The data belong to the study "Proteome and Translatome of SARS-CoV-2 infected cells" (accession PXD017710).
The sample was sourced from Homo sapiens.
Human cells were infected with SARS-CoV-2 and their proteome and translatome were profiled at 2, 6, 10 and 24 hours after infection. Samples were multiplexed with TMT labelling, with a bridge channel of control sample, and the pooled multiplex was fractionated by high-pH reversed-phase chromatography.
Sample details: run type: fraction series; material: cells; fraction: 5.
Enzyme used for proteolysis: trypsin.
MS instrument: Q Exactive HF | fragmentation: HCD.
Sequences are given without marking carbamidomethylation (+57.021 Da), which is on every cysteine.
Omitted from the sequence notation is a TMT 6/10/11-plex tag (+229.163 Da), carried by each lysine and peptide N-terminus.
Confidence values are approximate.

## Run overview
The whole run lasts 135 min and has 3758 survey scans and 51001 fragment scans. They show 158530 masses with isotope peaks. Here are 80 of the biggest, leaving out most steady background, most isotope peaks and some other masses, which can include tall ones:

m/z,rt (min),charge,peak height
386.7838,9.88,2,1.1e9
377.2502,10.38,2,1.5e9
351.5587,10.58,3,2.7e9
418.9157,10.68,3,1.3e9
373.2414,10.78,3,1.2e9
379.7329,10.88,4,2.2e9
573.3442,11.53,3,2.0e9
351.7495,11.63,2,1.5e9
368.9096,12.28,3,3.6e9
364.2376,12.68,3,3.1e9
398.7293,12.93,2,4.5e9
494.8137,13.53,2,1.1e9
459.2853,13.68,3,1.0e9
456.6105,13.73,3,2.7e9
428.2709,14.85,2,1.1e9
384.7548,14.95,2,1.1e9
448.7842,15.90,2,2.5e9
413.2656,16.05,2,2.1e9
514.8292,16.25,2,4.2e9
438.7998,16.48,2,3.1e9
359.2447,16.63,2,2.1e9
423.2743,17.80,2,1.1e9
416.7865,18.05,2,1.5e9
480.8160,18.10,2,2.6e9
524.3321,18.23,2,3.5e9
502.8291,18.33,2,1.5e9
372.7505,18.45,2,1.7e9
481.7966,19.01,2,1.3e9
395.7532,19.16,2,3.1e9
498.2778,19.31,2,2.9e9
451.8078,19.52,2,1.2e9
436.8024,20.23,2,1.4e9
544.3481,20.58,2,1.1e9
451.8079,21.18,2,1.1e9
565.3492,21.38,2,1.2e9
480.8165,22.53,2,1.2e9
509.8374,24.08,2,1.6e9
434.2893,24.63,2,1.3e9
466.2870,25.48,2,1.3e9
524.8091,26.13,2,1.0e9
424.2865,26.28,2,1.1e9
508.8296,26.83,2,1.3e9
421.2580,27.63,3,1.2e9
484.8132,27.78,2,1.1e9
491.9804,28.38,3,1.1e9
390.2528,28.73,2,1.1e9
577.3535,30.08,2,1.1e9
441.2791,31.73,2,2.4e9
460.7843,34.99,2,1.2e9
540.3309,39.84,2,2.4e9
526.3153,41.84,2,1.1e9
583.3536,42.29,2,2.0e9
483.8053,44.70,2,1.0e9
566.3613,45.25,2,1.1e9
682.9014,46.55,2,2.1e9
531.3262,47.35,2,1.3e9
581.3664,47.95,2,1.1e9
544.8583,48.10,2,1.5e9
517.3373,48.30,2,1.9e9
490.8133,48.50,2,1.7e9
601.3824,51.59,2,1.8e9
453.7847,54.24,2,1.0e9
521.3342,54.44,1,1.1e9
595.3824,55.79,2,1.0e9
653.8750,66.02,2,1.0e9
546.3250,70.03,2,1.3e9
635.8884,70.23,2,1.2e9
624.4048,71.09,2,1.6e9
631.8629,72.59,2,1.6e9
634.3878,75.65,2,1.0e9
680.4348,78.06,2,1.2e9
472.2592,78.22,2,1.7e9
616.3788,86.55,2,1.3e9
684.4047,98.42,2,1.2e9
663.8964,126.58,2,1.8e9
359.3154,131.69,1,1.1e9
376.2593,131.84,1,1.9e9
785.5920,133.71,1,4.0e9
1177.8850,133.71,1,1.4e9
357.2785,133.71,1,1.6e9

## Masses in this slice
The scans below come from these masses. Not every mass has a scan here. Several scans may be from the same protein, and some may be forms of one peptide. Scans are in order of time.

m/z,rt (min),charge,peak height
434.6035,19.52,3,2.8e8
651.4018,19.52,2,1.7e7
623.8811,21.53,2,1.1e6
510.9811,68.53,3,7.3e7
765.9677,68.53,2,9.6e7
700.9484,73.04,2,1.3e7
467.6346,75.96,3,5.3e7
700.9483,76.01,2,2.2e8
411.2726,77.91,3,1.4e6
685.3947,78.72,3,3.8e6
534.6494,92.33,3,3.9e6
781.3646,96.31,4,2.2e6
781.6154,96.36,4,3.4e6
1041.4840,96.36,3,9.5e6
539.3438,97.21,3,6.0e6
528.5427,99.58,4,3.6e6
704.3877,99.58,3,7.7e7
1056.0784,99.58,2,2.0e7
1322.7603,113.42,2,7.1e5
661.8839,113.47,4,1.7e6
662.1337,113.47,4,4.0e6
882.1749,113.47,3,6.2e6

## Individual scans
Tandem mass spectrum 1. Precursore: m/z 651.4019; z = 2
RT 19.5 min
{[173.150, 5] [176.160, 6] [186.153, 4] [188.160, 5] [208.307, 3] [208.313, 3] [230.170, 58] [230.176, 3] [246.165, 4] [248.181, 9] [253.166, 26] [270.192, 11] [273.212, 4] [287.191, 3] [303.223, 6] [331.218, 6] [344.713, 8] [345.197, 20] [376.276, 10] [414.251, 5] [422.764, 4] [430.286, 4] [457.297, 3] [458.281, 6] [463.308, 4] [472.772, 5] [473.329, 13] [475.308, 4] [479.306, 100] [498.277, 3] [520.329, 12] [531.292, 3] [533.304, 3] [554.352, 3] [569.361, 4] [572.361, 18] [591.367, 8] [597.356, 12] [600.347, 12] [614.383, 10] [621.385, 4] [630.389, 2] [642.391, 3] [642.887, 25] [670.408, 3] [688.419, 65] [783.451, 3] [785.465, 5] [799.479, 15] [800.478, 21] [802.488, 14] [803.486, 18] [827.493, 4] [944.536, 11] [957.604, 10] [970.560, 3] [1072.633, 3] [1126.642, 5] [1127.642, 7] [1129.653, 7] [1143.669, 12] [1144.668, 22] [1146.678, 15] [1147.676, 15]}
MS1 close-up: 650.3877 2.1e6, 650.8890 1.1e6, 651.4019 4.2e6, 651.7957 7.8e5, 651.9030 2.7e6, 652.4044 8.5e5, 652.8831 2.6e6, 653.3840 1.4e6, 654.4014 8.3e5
Best candidate: DLRPAGSK
Conf.: firm, 99%
Competing matches: none
Source protein: Very-long-chain enoyl-CoA reductase (TECR, Q9NZ01)
Peak identities: y1 = 376.276; y2 = 463.308; y3 = 520.329; y4 = 591.367; y5 = 688.419; y5(2+) = 344.713; y6(2+) = 422.764; y7 = 957.604; y7(2+) = 479.306; b1 = 345.197; b2 = 458.281; b3 = 614.383; y5-H2O = 670.408; y6-NH3 = 827.493; y6-NH3(2+) = 414.251; b3-NH3 = 597.356; a2 = 430.286; parent-H2O(2+) = 642.391; parent-NH3(2+) = 642.887; int LR = 270.192; cleaved tag = 230.170

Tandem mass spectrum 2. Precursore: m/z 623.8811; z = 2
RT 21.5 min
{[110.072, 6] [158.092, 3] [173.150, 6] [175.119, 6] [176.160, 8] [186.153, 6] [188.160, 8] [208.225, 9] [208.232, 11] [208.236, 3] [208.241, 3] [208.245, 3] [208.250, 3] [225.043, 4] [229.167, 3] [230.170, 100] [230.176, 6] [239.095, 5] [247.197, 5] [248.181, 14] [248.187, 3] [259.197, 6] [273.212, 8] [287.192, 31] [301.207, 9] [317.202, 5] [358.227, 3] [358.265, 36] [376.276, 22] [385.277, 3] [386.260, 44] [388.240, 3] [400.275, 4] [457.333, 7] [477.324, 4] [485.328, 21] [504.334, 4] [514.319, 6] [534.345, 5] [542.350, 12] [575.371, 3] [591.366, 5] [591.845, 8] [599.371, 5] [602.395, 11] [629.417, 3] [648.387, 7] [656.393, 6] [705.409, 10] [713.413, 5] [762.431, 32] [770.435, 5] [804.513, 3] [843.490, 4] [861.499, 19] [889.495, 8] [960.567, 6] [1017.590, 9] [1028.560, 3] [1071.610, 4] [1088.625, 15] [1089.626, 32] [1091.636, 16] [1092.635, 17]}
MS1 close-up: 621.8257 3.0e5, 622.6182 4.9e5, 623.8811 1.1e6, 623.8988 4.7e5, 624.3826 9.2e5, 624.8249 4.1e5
Best candidate: GVVGGGGGTK
Conf.: firm, 99%
Competing matches: none
Source protein: Myotubularin-related protein 12 (MTMR12, Q9C0I1)
Peak identities: y1 = 376.276; y2 = 477.324; y3 = 534.345; y4 = 591.366; y5 = 648.387; y6 = 705.409; y7 = 762.431; y8 = 861.499; y9 = 960.567; b1 = 287.192; b2 = 386.260; b3 = 485.328; b4 = 542.350; b5 = 599.371; b6 = 656.393; b7 = 713.413; b8 = 770.435; y8-H2O = 843.490; a1 = 259.197; a2 = 358.265; a3 = 457.333; cleaved tag = 230.170

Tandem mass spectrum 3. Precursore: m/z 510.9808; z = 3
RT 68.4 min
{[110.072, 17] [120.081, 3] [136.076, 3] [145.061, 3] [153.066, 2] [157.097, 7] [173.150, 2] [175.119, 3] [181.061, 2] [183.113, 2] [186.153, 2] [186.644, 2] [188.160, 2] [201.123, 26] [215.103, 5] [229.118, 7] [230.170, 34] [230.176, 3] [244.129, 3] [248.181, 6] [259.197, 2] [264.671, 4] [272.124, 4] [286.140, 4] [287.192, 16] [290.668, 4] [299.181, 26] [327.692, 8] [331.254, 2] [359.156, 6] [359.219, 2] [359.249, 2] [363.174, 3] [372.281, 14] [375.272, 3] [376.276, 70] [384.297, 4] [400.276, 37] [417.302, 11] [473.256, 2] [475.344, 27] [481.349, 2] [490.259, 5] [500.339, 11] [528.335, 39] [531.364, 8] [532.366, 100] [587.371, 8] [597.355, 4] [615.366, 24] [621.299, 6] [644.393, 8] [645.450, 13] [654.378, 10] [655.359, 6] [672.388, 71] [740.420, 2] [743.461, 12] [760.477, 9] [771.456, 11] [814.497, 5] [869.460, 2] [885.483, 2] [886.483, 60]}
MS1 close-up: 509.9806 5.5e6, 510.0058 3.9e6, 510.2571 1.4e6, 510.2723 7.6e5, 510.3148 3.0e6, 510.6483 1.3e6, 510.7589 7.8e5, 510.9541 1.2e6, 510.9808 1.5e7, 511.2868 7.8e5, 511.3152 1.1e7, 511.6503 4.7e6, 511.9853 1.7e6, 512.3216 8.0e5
Best candidate: GLQSGVDIGVK
Conf.: firm, 99%
Competing matches: none
Source protein: Calponin-2 (CNN2, Q99439)
Peak identities: y1 = 376.276; y2 = 475.344; y3 = 532.366; y4 = 645.450; y5 = 760.477; b1 = 287.192; b2 = 400.276; b3 = 528.335; b4 = 615.366; b5 = 672.388; b6 = 771.456; b7 = 886.483; y1-NH3 = 359.249; b4-H2O = 597.355; b5-H2O = 654.378; b5-NH3 = 655.359; b7-NH3 = 869.460; a1 = 259.197; a2 = 372.281; a3 = 500.339; a4 = 587.371; a5 = 644.393; a6 = 743.461; int SG = 145.061; int GV = 157.097; int DI-CO = 201.123; int VD = 215.103; int DI = 229.118; int SGV = 244.129; int GVD = 272.124; int DIG = 286.140; int SGVD = 359.156; cleaved tag = 230.170

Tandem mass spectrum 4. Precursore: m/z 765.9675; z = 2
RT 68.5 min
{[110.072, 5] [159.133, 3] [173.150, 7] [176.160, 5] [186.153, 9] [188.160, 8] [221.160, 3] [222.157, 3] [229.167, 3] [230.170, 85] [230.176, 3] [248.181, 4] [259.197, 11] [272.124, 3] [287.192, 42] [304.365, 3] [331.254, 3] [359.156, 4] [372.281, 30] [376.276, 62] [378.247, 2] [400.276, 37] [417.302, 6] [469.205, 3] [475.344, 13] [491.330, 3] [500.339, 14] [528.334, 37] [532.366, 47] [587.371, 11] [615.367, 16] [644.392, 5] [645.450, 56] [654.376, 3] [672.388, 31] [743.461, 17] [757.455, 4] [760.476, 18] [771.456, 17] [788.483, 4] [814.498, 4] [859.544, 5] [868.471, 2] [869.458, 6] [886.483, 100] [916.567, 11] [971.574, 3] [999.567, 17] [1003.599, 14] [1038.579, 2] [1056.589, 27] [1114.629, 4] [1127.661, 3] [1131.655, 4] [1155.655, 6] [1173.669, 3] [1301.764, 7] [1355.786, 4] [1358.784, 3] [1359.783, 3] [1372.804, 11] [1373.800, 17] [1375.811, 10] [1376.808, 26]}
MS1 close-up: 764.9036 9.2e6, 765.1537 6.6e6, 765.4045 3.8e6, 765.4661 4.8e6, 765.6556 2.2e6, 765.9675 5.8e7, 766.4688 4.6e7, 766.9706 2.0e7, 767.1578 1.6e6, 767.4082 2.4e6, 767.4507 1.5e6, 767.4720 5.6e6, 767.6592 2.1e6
Same neutral mass as scan 3, at another charge and at about the same time. Recurring here: that scan's b5, b6, b7, y1, y2, y3, y4 and y5.
Best candidate: GLQSGVDIGVK
Conf.: firm, 99%
Competing matches: none
Source protein: Calponin-2 (CNN2, Q99439)
Peak identities: y1 = 376.276; y2 = 475.344; y3 = 532.366; y4 = 645.450; y5 = 760.476; y6 = 859.544; y7 = 916.567; y8 = 1003.599; y9 = 1131.655; b1 = 287.192; b2 = 400.276; b3 = 528.334; b4 = 615.367; b5 = 672.388; b6 = 771.456; b7 = 886.483; b8 = 999.567; b9 = 1056.589; b10 = 1155.655; y9-NH3 = 1114.629; b5-H2O = 654.376; b7-H2O = 868.471; b7-NH3 = 869.458; b9-H2O = 1038.579; a1 = 259.197; a2 = 372.281; a3 = 500.339; a4 = 587.371; a5 = 644.392; a6 = 743.461; a8 = 971.574; a10 = 1127.661; parent-NH3(2+) = 757.455; int GVD = 272.124; int SGVD = 359.156; cleaved tag = 230.170

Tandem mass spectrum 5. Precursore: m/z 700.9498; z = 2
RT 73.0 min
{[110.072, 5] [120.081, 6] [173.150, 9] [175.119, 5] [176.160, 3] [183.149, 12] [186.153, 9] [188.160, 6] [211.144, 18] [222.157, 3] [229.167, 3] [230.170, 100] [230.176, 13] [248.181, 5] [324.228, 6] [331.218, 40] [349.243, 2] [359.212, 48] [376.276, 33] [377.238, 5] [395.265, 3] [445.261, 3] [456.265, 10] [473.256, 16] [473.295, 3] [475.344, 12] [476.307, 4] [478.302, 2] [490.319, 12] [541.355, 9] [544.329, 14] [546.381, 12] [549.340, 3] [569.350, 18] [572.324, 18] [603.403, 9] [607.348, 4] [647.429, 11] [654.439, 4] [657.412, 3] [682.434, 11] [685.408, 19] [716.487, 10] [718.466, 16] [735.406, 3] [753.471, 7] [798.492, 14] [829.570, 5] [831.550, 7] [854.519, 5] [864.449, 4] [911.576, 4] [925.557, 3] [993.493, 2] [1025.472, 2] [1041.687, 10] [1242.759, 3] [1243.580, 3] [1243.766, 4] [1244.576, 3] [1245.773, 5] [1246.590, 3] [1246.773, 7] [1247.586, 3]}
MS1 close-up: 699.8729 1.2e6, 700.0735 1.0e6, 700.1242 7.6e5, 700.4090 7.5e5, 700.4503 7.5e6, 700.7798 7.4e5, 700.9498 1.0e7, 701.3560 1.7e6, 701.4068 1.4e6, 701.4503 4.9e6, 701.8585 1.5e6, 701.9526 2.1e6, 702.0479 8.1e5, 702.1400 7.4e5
Best candidate: ENVILINK
Conf.: firm, 99%
Competing matches: none
Source protein: Large subunit GTPase 1 homolog (LSG1, Q9H089)
Peak identities: y1 = 376.276; y2 = 490.319; y3 = 603.403; y4 = 716.487; y5 = 829.570; b1 = 359.212; b2 = 473.256; b3 = 572.324; b4 = 685.408; b5 = 798.492; b6 = 911.576; y2-NH3 = 473.295; a1 = 331.218; a2 = 445.261; a3 = 544.329; a4 = 657.412; cleaved tag = 230.170
Probable second peptide in the scan: FVMQEEFSR (2+), giving y1 = 175.119; b2 = 476.307; b3 = 607.348; b4 = 735.406; b5 = 864.449; b6 = 993.493; y8 = 1025.472

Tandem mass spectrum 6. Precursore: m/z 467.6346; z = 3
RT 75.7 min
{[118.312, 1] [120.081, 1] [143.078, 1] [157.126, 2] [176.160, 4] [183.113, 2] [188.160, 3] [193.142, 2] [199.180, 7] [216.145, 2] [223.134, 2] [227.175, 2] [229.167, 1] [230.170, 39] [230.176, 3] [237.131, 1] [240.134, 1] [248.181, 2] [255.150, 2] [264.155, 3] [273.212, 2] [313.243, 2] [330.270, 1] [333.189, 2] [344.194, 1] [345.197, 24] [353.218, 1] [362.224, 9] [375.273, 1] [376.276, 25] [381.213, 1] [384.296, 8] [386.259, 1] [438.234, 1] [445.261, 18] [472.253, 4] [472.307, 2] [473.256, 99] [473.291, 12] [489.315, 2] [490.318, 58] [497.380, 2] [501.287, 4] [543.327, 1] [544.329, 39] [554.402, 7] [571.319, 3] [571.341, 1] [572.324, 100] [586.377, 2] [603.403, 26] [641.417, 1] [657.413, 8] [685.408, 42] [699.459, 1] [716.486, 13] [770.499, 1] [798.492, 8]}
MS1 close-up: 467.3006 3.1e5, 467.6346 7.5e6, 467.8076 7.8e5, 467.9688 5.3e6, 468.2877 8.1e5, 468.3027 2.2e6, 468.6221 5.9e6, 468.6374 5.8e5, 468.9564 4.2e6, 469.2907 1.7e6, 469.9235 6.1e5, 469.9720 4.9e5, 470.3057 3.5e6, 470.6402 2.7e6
The same neutral mass as scan 5, at another charge, but 3 min later. The peaks in common include scan 5's b2, b3, b4, b5, y1, y2, y3 and y4.
Best candidate: ENVILINK
Conf.: firm, 99%
Competing matches: none
Source protein: Large subunit GTPase 1 homolog (LSG1, Q9H089)
Peak identities: y1 = 376.276; y2 = 490.318; y3 = 603.403; y4 = 716.486; b2 = 473.256; b3 = 572.324; b4 = 685.408; b5 = 798.492; y2-H2O = 472.307; y2-NH3 = 473.291; y3-NH3 = 586.377; y4-NH3 = 699.459; a2 = 445.261; a3 = 544.329; a4 = 657.413; a5 = 770.499; int IL-CO = 199.180; int IL = 227.175; cleaved tag = 230.170

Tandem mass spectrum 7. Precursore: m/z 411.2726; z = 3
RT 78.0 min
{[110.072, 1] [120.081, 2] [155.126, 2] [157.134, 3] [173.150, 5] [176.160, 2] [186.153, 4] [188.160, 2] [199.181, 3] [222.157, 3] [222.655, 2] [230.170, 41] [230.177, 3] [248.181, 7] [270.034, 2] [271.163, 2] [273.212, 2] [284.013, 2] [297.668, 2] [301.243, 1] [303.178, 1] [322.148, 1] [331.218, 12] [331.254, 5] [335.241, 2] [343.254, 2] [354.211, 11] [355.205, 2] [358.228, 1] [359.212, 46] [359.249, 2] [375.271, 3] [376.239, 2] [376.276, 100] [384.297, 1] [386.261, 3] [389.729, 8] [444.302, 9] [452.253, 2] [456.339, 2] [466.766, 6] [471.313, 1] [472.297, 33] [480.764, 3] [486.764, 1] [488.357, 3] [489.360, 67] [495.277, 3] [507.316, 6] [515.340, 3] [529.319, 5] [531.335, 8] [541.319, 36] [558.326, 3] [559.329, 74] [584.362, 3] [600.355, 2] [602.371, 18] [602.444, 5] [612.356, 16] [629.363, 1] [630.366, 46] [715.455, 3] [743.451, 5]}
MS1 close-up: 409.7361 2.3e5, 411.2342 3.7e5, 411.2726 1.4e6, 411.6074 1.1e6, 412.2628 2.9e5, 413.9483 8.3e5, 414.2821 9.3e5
Best candidate: ELSAILK
Conf.: fair, 70%
Competing matches: EISAILK [speculative, 30%]
Source protein: Carboxymethylenebutenolidase homolog (CMBL, Q96DG6) (or a close relative)
Peak identities (first sequence): y1 = 376.276; y2 = 489.360; y3 = 602.444; b1 = 359.212; b2 = 472.297; b3 = 559.329; b4 = 630.366; b5 = 743.451; y1-NH3 = 359.249; b3-H2O = 541.319; b4-H2O = 612.356; a1 = 331.218; a2 = 444.302; a3 = 531.335; a4 = 602.371; a5 = 715.455; cleaved tag = 230.170

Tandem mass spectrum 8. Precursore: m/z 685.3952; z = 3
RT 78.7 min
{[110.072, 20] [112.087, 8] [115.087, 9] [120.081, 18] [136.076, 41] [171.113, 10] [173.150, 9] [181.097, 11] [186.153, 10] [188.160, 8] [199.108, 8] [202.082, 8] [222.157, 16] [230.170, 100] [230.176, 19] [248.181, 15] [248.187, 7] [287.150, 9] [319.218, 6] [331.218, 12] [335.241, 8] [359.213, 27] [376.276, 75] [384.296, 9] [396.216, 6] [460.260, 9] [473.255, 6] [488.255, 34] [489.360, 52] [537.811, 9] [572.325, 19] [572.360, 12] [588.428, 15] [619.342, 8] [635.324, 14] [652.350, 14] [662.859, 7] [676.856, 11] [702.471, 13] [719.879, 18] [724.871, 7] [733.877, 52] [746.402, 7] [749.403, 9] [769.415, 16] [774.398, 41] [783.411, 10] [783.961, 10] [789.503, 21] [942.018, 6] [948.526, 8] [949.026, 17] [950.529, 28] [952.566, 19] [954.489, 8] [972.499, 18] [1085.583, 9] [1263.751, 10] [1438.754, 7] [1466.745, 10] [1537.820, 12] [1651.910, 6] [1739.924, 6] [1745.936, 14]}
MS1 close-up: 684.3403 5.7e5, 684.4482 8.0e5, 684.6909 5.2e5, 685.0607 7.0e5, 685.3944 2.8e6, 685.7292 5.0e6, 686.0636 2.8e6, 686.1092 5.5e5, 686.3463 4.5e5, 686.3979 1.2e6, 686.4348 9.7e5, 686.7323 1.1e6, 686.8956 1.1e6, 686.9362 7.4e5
Best candidate: EEFRPTIYSNVIK
Conf.: firm, 99%
Competing matches: none
Source protein: Guanine nucleotide-binding protein subunit alpha-13 (GNA13, Q14344)
Peak identities: y1 = 376.276; y2 = 489.360; y3 = 588.428; y4 = 702.471; y5 = 789.503; y6 = 952.566; y9 = 1263.751; y11(2+) = 783.961; b1 = 359.213; b2 = 488.255; b3 = 635.324; b4(2+) = 396.216; b9(2+) = 676.856; b10 = 1466.745; b10(2+) = 733.877; b11(2+) = 783.411; b4-NH3 = 774.398; b6-NH3 = 972.499; b7-NH3 = 1085.583; b10-H2O(2+) = 724.871; a1 = 331.218; a2 = 460.260; a10 = 1438.754; int PT-CO = 171.113; int PT-H2O = 181.097; int PT = 199.108; int SN = 202.082; imm(R-NH3) = 112.087; imm(F) = 120.081; imm(Y) = 136.076; cleaved tag = 230.170

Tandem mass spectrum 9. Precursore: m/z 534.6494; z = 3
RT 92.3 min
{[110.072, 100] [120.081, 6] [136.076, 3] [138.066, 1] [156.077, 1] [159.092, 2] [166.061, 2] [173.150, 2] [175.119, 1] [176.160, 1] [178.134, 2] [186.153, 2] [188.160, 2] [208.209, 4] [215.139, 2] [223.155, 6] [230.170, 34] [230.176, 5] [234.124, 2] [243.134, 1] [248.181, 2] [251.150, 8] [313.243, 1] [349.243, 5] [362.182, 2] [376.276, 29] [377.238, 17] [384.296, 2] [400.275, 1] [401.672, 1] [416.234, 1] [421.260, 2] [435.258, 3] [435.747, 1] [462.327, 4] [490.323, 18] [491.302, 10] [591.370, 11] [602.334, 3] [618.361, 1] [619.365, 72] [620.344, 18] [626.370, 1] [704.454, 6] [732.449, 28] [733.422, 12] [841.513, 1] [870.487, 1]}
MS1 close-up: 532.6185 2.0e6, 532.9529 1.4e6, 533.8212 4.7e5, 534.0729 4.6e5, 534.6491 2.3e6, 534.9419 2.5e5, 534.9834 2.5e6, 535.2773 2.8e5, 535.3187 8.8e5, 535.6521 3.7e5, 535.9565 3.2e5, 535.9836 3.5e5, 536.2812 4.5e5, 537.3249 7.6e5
Best candidate: FLELHLEDK
Conf.: firm, 99%
Competing matches: none
Source protein: Diphthine--ammonia ligase (DPH6, Q7L8W6)
Peak identities: y1 = 376.276; y2 = 491.302; y3 = 620.344; y4 = 733.422; y5 = 870.487; y5(2+) = 435.747; b1 = 377.238; b2 = 490.323; b3 = 619.365; b4 = 732.449; b5(2+) = 435.258; y3-H2O = 602.334; a1 = 349.243; a2 = 462.327; a3 = 591.370; a4 = 704.454; int LE-CO = 215.139; int LH-CO = 223.155; int LE = 243.134; int LH = 251.150; imm(H) = 110.072; imm(F) = 120.081; cleaved tag = 230.170

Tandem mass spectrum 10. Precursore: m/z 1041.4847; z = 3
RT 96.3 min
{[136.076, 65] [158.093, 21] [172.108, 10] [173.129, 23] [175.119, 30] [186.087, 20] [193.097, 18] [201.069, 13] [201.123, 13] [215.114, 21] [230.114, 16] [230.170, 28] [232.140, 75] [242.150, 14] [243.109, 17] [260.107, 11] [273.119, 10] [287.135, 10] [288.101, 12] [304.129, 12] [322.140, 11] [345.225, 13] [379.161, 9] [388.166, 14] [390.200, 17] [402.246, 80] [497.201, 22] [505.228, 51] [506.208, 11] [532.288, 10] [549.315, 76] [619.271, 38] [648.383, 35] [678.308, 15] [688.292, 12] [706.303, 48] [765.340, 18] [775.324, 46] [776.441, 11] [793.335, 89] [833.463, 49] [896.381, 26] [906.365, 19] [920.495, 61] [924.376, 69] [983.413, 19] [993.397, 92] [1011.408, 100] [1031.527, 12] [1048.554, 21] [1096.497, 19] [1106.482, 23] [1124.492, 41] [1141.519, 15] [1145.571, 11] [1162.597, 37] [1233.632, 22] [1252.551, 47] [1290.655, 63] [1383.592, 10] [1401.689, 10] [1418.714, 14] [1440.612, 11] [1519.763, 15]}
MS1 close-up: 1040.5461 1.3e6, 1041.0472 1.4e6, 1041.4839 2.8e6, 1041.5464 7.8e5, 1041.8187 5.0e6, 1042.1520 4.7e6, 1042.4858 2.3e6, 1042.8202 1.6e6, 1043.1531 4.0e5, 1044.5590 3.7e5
Best candidate: CDNSSMSLQMGYTQGANQSGQVFGLGR
Conf.: firm, 99%
Competing matches: none
Source protein: Calponin-2 (CNN2, Q99439)
Peak identities: y1 = 175.119; y2 = 232.140; y3 = 345.225; y4 = 402.246; y5 = 549.315; y6 = 648.383; y7 = 776.441; y8 = 833.463; y9 = 920.495; y10 = 1048.554; y11 = 1162.597; y12 = 1233.632; y13 = 1290.655; y14 = 1418.714; y15 = 1519.763; b1 = 390.200; b2 = 505.228; b3 = 619.271; b4 = 706.303; b5 = 793.335; b6 = 924.376; b7 = 1011.408; b8 = 1124.492; b9 = 1252.551; b10 = 1383.592; b11 = 1440.612; y1-NH3 = 158.093; y2-NH3 = 215.114; y5-NH3 = 532.288; y10-NH3 = 1031.527; y11-NH3 = 1145.571; y14-NH3 = 1401.689; b4-H2O = 688.292; b5-H2O = 775.324; b6-H2O = 906.365; b7-H2O = 993.397; b8-H2O = 1106.482; a4 = 678.308; a5 = 765.340; a6 = 896.381; a7 = 983.413; a8 = 1096.497; int SL-CO = 173.129; int QG = 186.087; int SL = 201.123; int TQ = 230.114; int LQ = 242.150; int NQ = 243.109; int QM = 260.107; int QSG = 273.119; int TQG = 287.135; int GYT-H2O = 304.129; int GYT = 322.140; imm(Y) = 136.076; cleaved tag = 230.170

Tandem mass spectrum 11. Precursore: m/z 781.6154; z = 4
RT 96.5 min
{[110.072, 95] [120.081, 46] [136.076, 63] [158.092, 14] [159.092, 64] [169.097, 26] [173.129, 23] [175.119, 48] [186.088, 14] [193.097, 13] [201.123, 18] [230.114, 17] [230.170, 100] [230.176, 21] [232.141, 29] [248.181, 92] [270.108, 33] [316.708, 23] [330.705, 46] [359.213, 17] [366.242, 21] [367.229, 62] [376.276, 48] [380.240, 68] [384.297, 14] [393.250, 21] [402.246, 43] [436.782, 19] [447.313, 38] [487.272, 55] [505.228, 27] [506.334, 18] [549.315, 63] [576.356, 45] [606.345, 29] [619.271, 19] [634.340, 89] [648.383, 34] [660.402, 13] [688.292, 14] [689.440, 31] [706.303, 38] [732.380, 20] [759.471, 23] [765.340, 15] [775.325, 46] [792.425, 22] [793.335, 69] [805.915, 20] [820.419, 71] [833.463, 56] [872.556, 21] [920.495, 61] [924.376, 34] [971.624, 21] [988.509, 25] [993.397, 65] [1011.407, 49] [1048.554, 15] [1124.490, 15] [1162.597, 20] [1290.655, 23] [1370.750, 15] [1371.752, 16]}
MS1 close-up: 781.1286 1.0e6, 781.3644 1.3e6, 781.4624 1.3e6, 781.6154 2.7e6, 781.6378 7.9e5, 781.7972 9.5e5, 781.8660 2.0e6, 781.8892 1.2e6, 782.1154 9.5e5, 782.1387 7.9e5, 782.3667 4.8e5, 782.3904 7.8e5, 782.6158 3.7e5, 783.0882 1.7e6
Best candidate: CDNSSMSLQMGYTQGANQSGQVFGLGR picked at isotope +1
Conf.: firm, 99%
Competing matches: none
Source protein: Calponin-2 (CNN2, Q99439)
Peak identities: y1 = 175.119; y2 = 232.141; y4 = 402.246; y5 = 549.315; y6 = 648.383; y8 = 833.463; y9 = 920.495; y10 = 1048.554; y11 = 1162.597; y13 = 1290.655; b2 = 505.228; b3 = 619.271; b4 = 706.303; b5 = 793.335; b6 = 924.376; b7 = 1011.407; b8 = 1124.490; y1-NH3 = 158.092; b4-H2O = 688.292; b5-H2O = 775.325; b7-H2O = 993.397; a5 = 765.340; imm(F) = 120.081; imm(Y) = 136.076; cleaved tag = 230.170

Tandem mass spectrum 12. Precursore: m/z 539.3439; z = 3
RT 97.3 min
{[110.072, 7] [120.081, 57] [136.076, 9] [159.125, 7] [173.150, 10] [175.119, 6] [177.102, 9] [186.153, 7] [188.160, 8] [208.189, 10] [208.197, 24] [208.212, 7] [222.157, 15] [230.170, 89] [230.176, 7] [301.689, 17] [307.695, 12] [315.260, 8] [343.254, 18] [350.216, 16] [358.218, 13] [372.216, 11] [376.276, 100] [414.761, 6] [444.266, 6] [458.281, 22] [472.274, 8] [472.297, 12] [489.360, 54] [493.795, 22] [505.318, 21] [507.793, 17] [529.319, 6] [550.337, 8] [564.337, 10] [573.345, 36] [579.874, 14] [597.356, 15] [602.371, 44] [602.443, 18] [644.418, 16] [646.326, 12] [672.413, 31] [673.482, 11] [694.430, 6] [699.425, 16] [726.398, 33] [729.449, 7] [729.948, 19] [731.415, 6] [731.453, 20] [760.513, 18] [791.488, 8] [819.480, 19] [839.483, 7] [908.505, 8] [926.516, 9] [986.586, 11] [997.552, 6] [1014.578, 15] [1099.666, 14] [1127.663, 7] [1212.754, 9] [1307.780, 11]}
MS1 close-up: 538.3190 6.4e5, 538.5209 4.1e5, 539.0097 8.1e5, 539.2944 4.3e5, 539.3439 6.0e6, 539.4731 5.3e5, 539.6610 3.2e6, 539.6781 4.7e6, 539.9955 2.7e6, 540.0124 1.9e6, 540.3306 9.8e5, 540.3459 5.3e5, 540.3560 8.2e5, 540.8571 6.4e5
Best candidate: IDREISAILK
Conf.: firm, 99%
Competing matches: none
Source protein: Carboxymethylenebutenolidase homolog (CMBL, Q96DG6)
Peak identities: y1 = 376.276; y2 = 489.360; y3 = 602.443; y4 = 673.482; y5 = 760.513; y8(2+) = 579.874; b1 = 343.254; b2 = 458.281; b3(2+) = 307.695; b4(2+) = 372.216; b6(2+) = 472.274; b7 = 1014.578; b7(2+) = 507.793; b8 = 1127.663; b8(2+) = 564.337; b3-NH3 = 597.356; b4-NH3 = 726.398; b5-NH3 = 839.483; b6-NH3 = 926.516; b7-NH3 = 997.552; a1 = 315.260; a7 = 986.586; a8 = 1099.666; cleaved tag = 230.170
Probable second peptide in the scan: LETVFVPPEK (3+), giving b2 = 472.297; y2 = 505.318; b3 = 573.345; y3 = 602.371; b4 = 672.413; y4 = 699.425; b5 = 819.480

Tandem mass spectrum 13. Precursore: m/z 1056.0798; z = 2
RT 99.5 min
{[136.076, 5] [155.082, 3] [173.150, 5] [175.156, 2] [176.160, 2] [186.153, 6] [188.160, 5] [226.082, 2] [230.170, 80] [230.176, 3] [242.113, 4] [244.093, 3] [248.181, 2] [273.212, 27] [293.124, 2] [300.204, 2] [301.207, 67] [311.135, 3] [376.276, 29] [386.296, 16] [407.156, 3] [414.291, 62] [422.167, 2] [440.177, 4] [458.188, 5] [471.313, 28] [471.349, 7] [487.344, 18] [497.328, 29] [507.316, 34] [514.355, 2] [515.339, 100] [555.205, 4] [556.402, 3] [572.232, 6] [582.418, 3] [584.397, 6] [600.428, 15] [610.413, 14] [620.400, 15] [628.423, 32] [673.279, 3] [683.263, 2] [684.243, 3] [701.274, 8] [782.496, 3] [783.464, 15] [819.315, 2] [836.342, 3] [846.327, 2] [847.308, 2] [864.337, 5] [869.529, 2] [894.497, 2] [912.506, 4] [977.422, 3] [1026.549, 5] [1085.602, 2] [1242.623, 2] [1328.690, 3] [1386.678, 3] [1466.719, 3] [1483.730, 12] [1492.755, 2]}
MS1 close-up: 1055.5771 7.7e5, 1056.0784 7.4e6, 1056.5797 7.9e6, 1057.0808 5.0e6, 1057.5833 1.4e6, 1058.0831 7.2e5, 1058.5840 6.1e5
Best candidate: ALTLPGSSENEYIMK
Conf.: firm, 99%
Competing matches: none
Source protein: Exportin-2 (CSE1L, P55060)
Peak identities: y1 = 376.276; y2 = 507.316; y3 = 620.400; y4 = 783.464; y5 = 912.506; y6 = 1026.549; y8 = 1242.623; y10 = 1386.678; y11 = 1483.730; b1 = 301.207; b2 = 414.291; b3 = 515.339; b4 = 628.423; b6 = 782.496; b7 = 869.529; b9 = 1085.602; b11 = 1328.690; y5-H2O = 894.497; b3-H2O = 497.328; b4-H2O = 610.413; a1 = 273.212; a2 = 386.296; a3 = 487.344; a4 = 600.428; int PG = 155.082; int EN-H2O = 226.082; int PGS = 242.113; int EN = 244.093; int NEY = 407.156; int PGSSE = 458.188; int PGSSEN = 572.232; imm(Y) = 136.076; cleaved tag = 230.170

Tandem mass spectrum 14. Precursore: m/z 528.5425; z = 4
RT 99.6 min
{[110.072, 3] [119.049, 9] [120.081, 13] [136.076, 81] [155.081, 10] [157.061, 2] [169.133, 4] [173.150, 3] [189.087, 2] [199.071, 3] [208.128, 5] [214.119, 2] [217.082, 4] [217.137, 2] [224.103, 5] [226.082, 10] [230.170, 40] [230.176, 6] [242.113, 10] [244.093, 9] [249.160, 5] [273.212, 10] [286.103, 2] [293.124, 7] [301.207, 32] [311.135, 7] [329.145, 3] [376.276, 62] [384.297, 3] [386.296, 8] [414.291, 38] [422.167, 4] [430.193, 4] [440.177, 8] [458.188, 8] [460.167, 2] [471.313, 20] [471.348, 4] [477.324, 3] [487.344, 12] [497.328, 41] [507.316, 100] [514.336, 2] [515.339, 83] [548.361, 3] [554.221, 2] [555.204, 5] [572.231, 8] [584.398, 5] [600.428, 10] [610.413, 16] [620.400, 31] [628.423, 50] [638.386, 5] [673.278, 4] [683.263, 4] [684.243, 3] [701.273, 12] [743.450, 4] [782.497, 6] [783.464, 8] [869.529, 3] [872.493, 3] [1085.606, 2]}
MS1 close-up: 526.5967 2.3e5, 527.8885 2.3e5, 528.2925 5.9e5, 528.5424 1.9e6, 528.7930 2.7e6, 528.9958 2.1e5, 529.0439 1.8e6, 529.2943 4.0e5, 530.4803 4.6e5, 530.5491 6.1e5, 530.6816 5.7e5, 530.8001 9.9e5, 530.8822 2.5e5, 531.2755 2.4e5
The same neutral mass as scan 13, in a different charge state and at about the same time. Shared peaks include that scan's b4, b6, b7, b9, y1, y2, y3 and y4.
Best candidate: ALTLPGSSENEYIMK
Conf.: firm, 99%
Competing matches: none
Source protein: Exportin-2 (CSE1L, P55060)
Peak identities: y1 = 376.276; y2 = 507.316; y3 = 620.400; y4 = 783.464; b1 = 301.207; b2 = 414.291; b3 = 515.339; b4 = 628.423; b6 = 782.497; b7 = 869.529; b9 = 1085.606; b3-H2O = 497.328; b4-H2O = 610.413; a1 = 273.212; a2 = 386.296; a3 = 487.344; a4 = 600.428; int PG = 155.081; int SE-CO = 189.087; int SE-H2O = 199.071; int SE = 217.082; int PGS-H2O = 224.103; int EN-H2O = 226.082; int PGS = 242.113; int EN = 244.093; int PGSS = 329.145; int PGSSE = 458.188; int SENE = 460.167; int PGSSEN = 572.231; imm(Y) = 136.076; cleaved tag = 230.170

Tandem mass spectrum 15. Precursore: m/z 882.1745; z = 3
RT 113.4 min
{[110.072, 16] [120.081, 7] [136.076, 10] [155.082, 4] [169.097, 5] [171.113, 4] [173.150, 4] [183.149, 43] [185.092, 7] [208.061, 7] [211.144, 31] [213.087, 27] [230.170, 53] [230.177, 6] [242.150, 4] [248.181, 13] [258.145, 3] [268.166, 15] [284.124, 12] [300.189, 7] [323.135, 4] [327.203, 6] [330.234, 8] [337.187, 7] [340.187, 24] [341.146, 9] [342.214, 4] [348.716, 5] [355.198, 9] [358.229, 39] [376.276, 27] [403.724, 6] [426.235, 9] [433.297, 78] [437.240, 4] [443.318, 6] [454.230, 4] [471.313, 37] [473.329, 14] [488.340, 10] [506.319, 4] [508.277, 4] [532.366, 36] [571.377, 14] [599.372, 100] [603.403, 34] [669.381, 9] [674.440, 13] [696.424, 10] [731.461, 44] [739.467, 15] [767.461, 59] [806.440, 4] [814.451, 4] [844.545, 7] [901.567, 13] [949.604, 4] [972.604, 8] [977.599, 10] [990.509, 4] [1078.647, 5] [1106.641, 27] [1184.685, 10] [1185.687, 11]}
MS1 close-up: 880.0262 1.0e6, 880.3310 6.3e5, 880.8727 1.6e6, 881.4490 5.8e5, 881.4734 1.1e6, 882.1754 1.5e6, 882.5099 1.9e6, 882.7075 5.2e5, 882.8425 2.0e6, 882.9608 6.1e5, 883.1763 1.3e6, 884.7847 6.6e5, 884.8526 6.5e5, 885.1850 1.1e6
Best candidate: QLQPAPLEPLGSPDAGLGAAVGK
Conf.: firm, 99%
Competing matches: none
Source protein: Sorting nexin-4 (SNX4, O95219)
Peak identities: y1 = 376.276; y2 = 433.297; y3 = 532.366; y4 = 603.403; y5 = 674.440; y6 = 731.461; y7 = 844.545; y8 = 901.567; y9 = 972.604; y11 = 1184.685; b1 = 358.229; b2 = 471.313; b3 = 599.372; b4 = 696.424; b5 = 767.461; b7 = 977.599; b8 = 1106.641; b9-H2O = 1185.687; a1 = 330.234; a2 = 443.318; a3 = 571.377; a5 = 739.467; a7 = 949.604; a8 = 1078.647; int PA = 169.097; int LG = 171.113; int PL-CO = 183.149; int SP = 185.092; int PL = 211.144; int PD = 213.087; int LQ = 242.150; int LGS = 258.145; int PLG = 268.166; int PDA = 284.124; int PLE = 340.187; int PDAG = 341.146; int PLGS = 355.198; int PLEP = 437.240; int PDAGL = 454.230; int PAPLE = 508.277; cleaved tag = 230.170

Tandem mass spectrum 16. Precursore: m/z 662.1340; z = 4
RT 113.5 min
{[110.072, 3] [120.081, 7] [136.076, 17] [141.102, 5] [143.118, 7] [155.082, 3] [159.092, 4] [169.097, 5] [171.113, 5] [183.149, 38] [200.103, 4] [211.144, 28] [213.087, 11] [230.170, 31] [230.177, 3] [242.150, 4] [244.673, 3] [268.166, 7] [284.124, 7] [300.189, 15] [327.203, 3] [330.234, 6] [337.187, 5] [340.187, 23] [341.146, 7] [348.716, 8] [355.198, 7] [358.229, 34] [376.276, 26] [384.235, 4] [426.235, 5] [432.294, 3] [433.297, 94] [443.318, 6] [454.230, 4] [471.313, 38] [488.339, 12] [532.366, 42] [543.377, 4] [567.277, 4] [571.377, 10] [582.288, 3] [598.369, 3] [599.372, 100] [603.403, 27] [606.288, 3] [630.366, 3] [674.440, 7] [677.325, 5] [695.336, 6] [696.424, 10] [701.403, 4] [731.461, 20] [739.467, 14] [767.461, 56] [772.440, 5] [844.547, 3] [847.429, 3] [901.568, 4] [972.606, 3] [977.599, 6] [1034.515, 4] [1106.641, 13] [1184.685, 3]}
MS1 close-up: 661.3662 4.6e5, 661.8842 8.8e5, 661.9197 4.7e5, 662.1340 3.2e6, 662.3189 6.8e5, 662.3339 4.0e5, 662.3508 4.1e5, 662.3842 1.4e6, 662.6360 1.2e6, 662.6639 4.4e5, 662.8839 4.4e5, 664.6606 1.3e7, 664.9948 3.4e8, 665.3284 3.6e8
Best candidate: QLQPAPLEPLGSPDAGLGAAVGK picked at isotope +1
Conf.: firm, 99%
Competing matches: none
Source protein: Sorting nexin-4 (SNX4, O95219)
Peak identities: y1 = 376.276; y2 = 433.297; y3 = 532.366; y4 = 603.403; y5 = 674.440; y6 = 731.461; y7 = 844.547; y8 = 901.568; y9 = 972.606; y11 = 1184.685; b1 = 358.229; b2 = 471.313; b3 = 599.372; b4 = 696.424; b5 = 767.461; b7 = 977.599; b8 = 1106.641; a1 = 330.234; a2 = 443.318; a3 = 571.377; a5 = 739.467; int PA-CO = 141.102; int LG-CO = 143.118; int PA = 169.097; int LG = 171.113; int PL-CO = 183.149; int GAA = 200.103; int PL = 211.144; int PD = 213.087; int LQ = 242.150; int PLG = 268.166; int PDA = 284.124; int PLE = 340.187; int PDAG = 341.146; int PLGS = 355.198; int PDAGL = 454.230; int PLGSPD = 567.277; cleaved tag = 230.170

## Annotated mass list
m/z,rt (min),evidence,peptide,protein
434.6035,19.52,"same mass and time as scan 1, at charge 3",DLRPAGSK,TECR
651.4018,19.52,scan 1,DLRPAGSK,TECR
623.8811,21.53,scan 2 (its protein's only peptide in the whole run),GVVGGGGGTK,MTMR12 (rests on one peptide)
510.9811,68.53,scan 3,GLQSGVDIGVK,CNN2
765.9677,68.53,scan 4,GLQSGVDIGVK,CNN2
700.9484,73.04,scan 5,ENVILINK,LSG1
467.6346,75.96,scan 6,ENVILINK,LSG1
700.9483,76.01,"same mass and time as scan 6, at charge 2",ENVILINK,LSG1
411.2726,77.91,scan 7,ELSAILK (I or L uncertain),CMBL (or a close relative)
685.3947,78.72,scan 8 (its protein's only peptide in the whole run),EEFRPTIYSNVIK,GNA13 (rests on one peptide)
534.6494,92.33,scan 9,FLELHLEDK,DPH6
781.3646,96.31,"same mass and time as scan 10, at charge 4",CDNSSMSLQMGYTQGANQSGQVFGLGR,CNN2
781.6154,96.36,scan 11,CDNSSMSLQMGYTQGANQSGQVFGLGR picked at isotope +1,CNN2
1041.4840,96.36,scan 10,CDNSSMSLQMGYTQGANQSGQVFGLGR,CNN2
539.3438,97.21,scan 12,IDREISAILK,CMBL
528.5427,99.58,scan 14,ALTLPGSSENEYIMK,CSE1L
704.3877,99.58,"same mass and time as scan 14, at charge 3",ALTLPGSSENEYIMK,CSE1L
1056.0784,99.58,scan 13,ALTLPGSSENEYIMK,CSE1L
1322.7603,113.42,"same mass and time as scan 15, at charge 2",QLQPAPLEPLGSPDAGLGAAVGK,SNX4
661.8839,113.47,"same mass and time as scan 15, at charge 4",QLQPAPLEPLGSPDAGLGAAVGK,SNX4
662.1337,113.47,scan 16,QLQPAPLEPLGSPDAGLGAAVGK picked at isotope +1,SNX4
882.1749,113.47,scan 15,QLQPAPLEPLGSPDAGLGAAVGK,SNX4

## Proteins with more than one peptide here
- Scans 3, 4, 10 and 11: 2 peptides of Calponin-2 (CNN2, Q99439). These scans cover residues 135-145 and 240-266 of its 309 residues.
- Scans 7 and 12: 2 peptides of Carboxymethylenebutenolidase homolog (CMBL, Q96DG6). These scans cover residues 106-115 of its 245 residues. 1 of the peptides could also come from a close relative.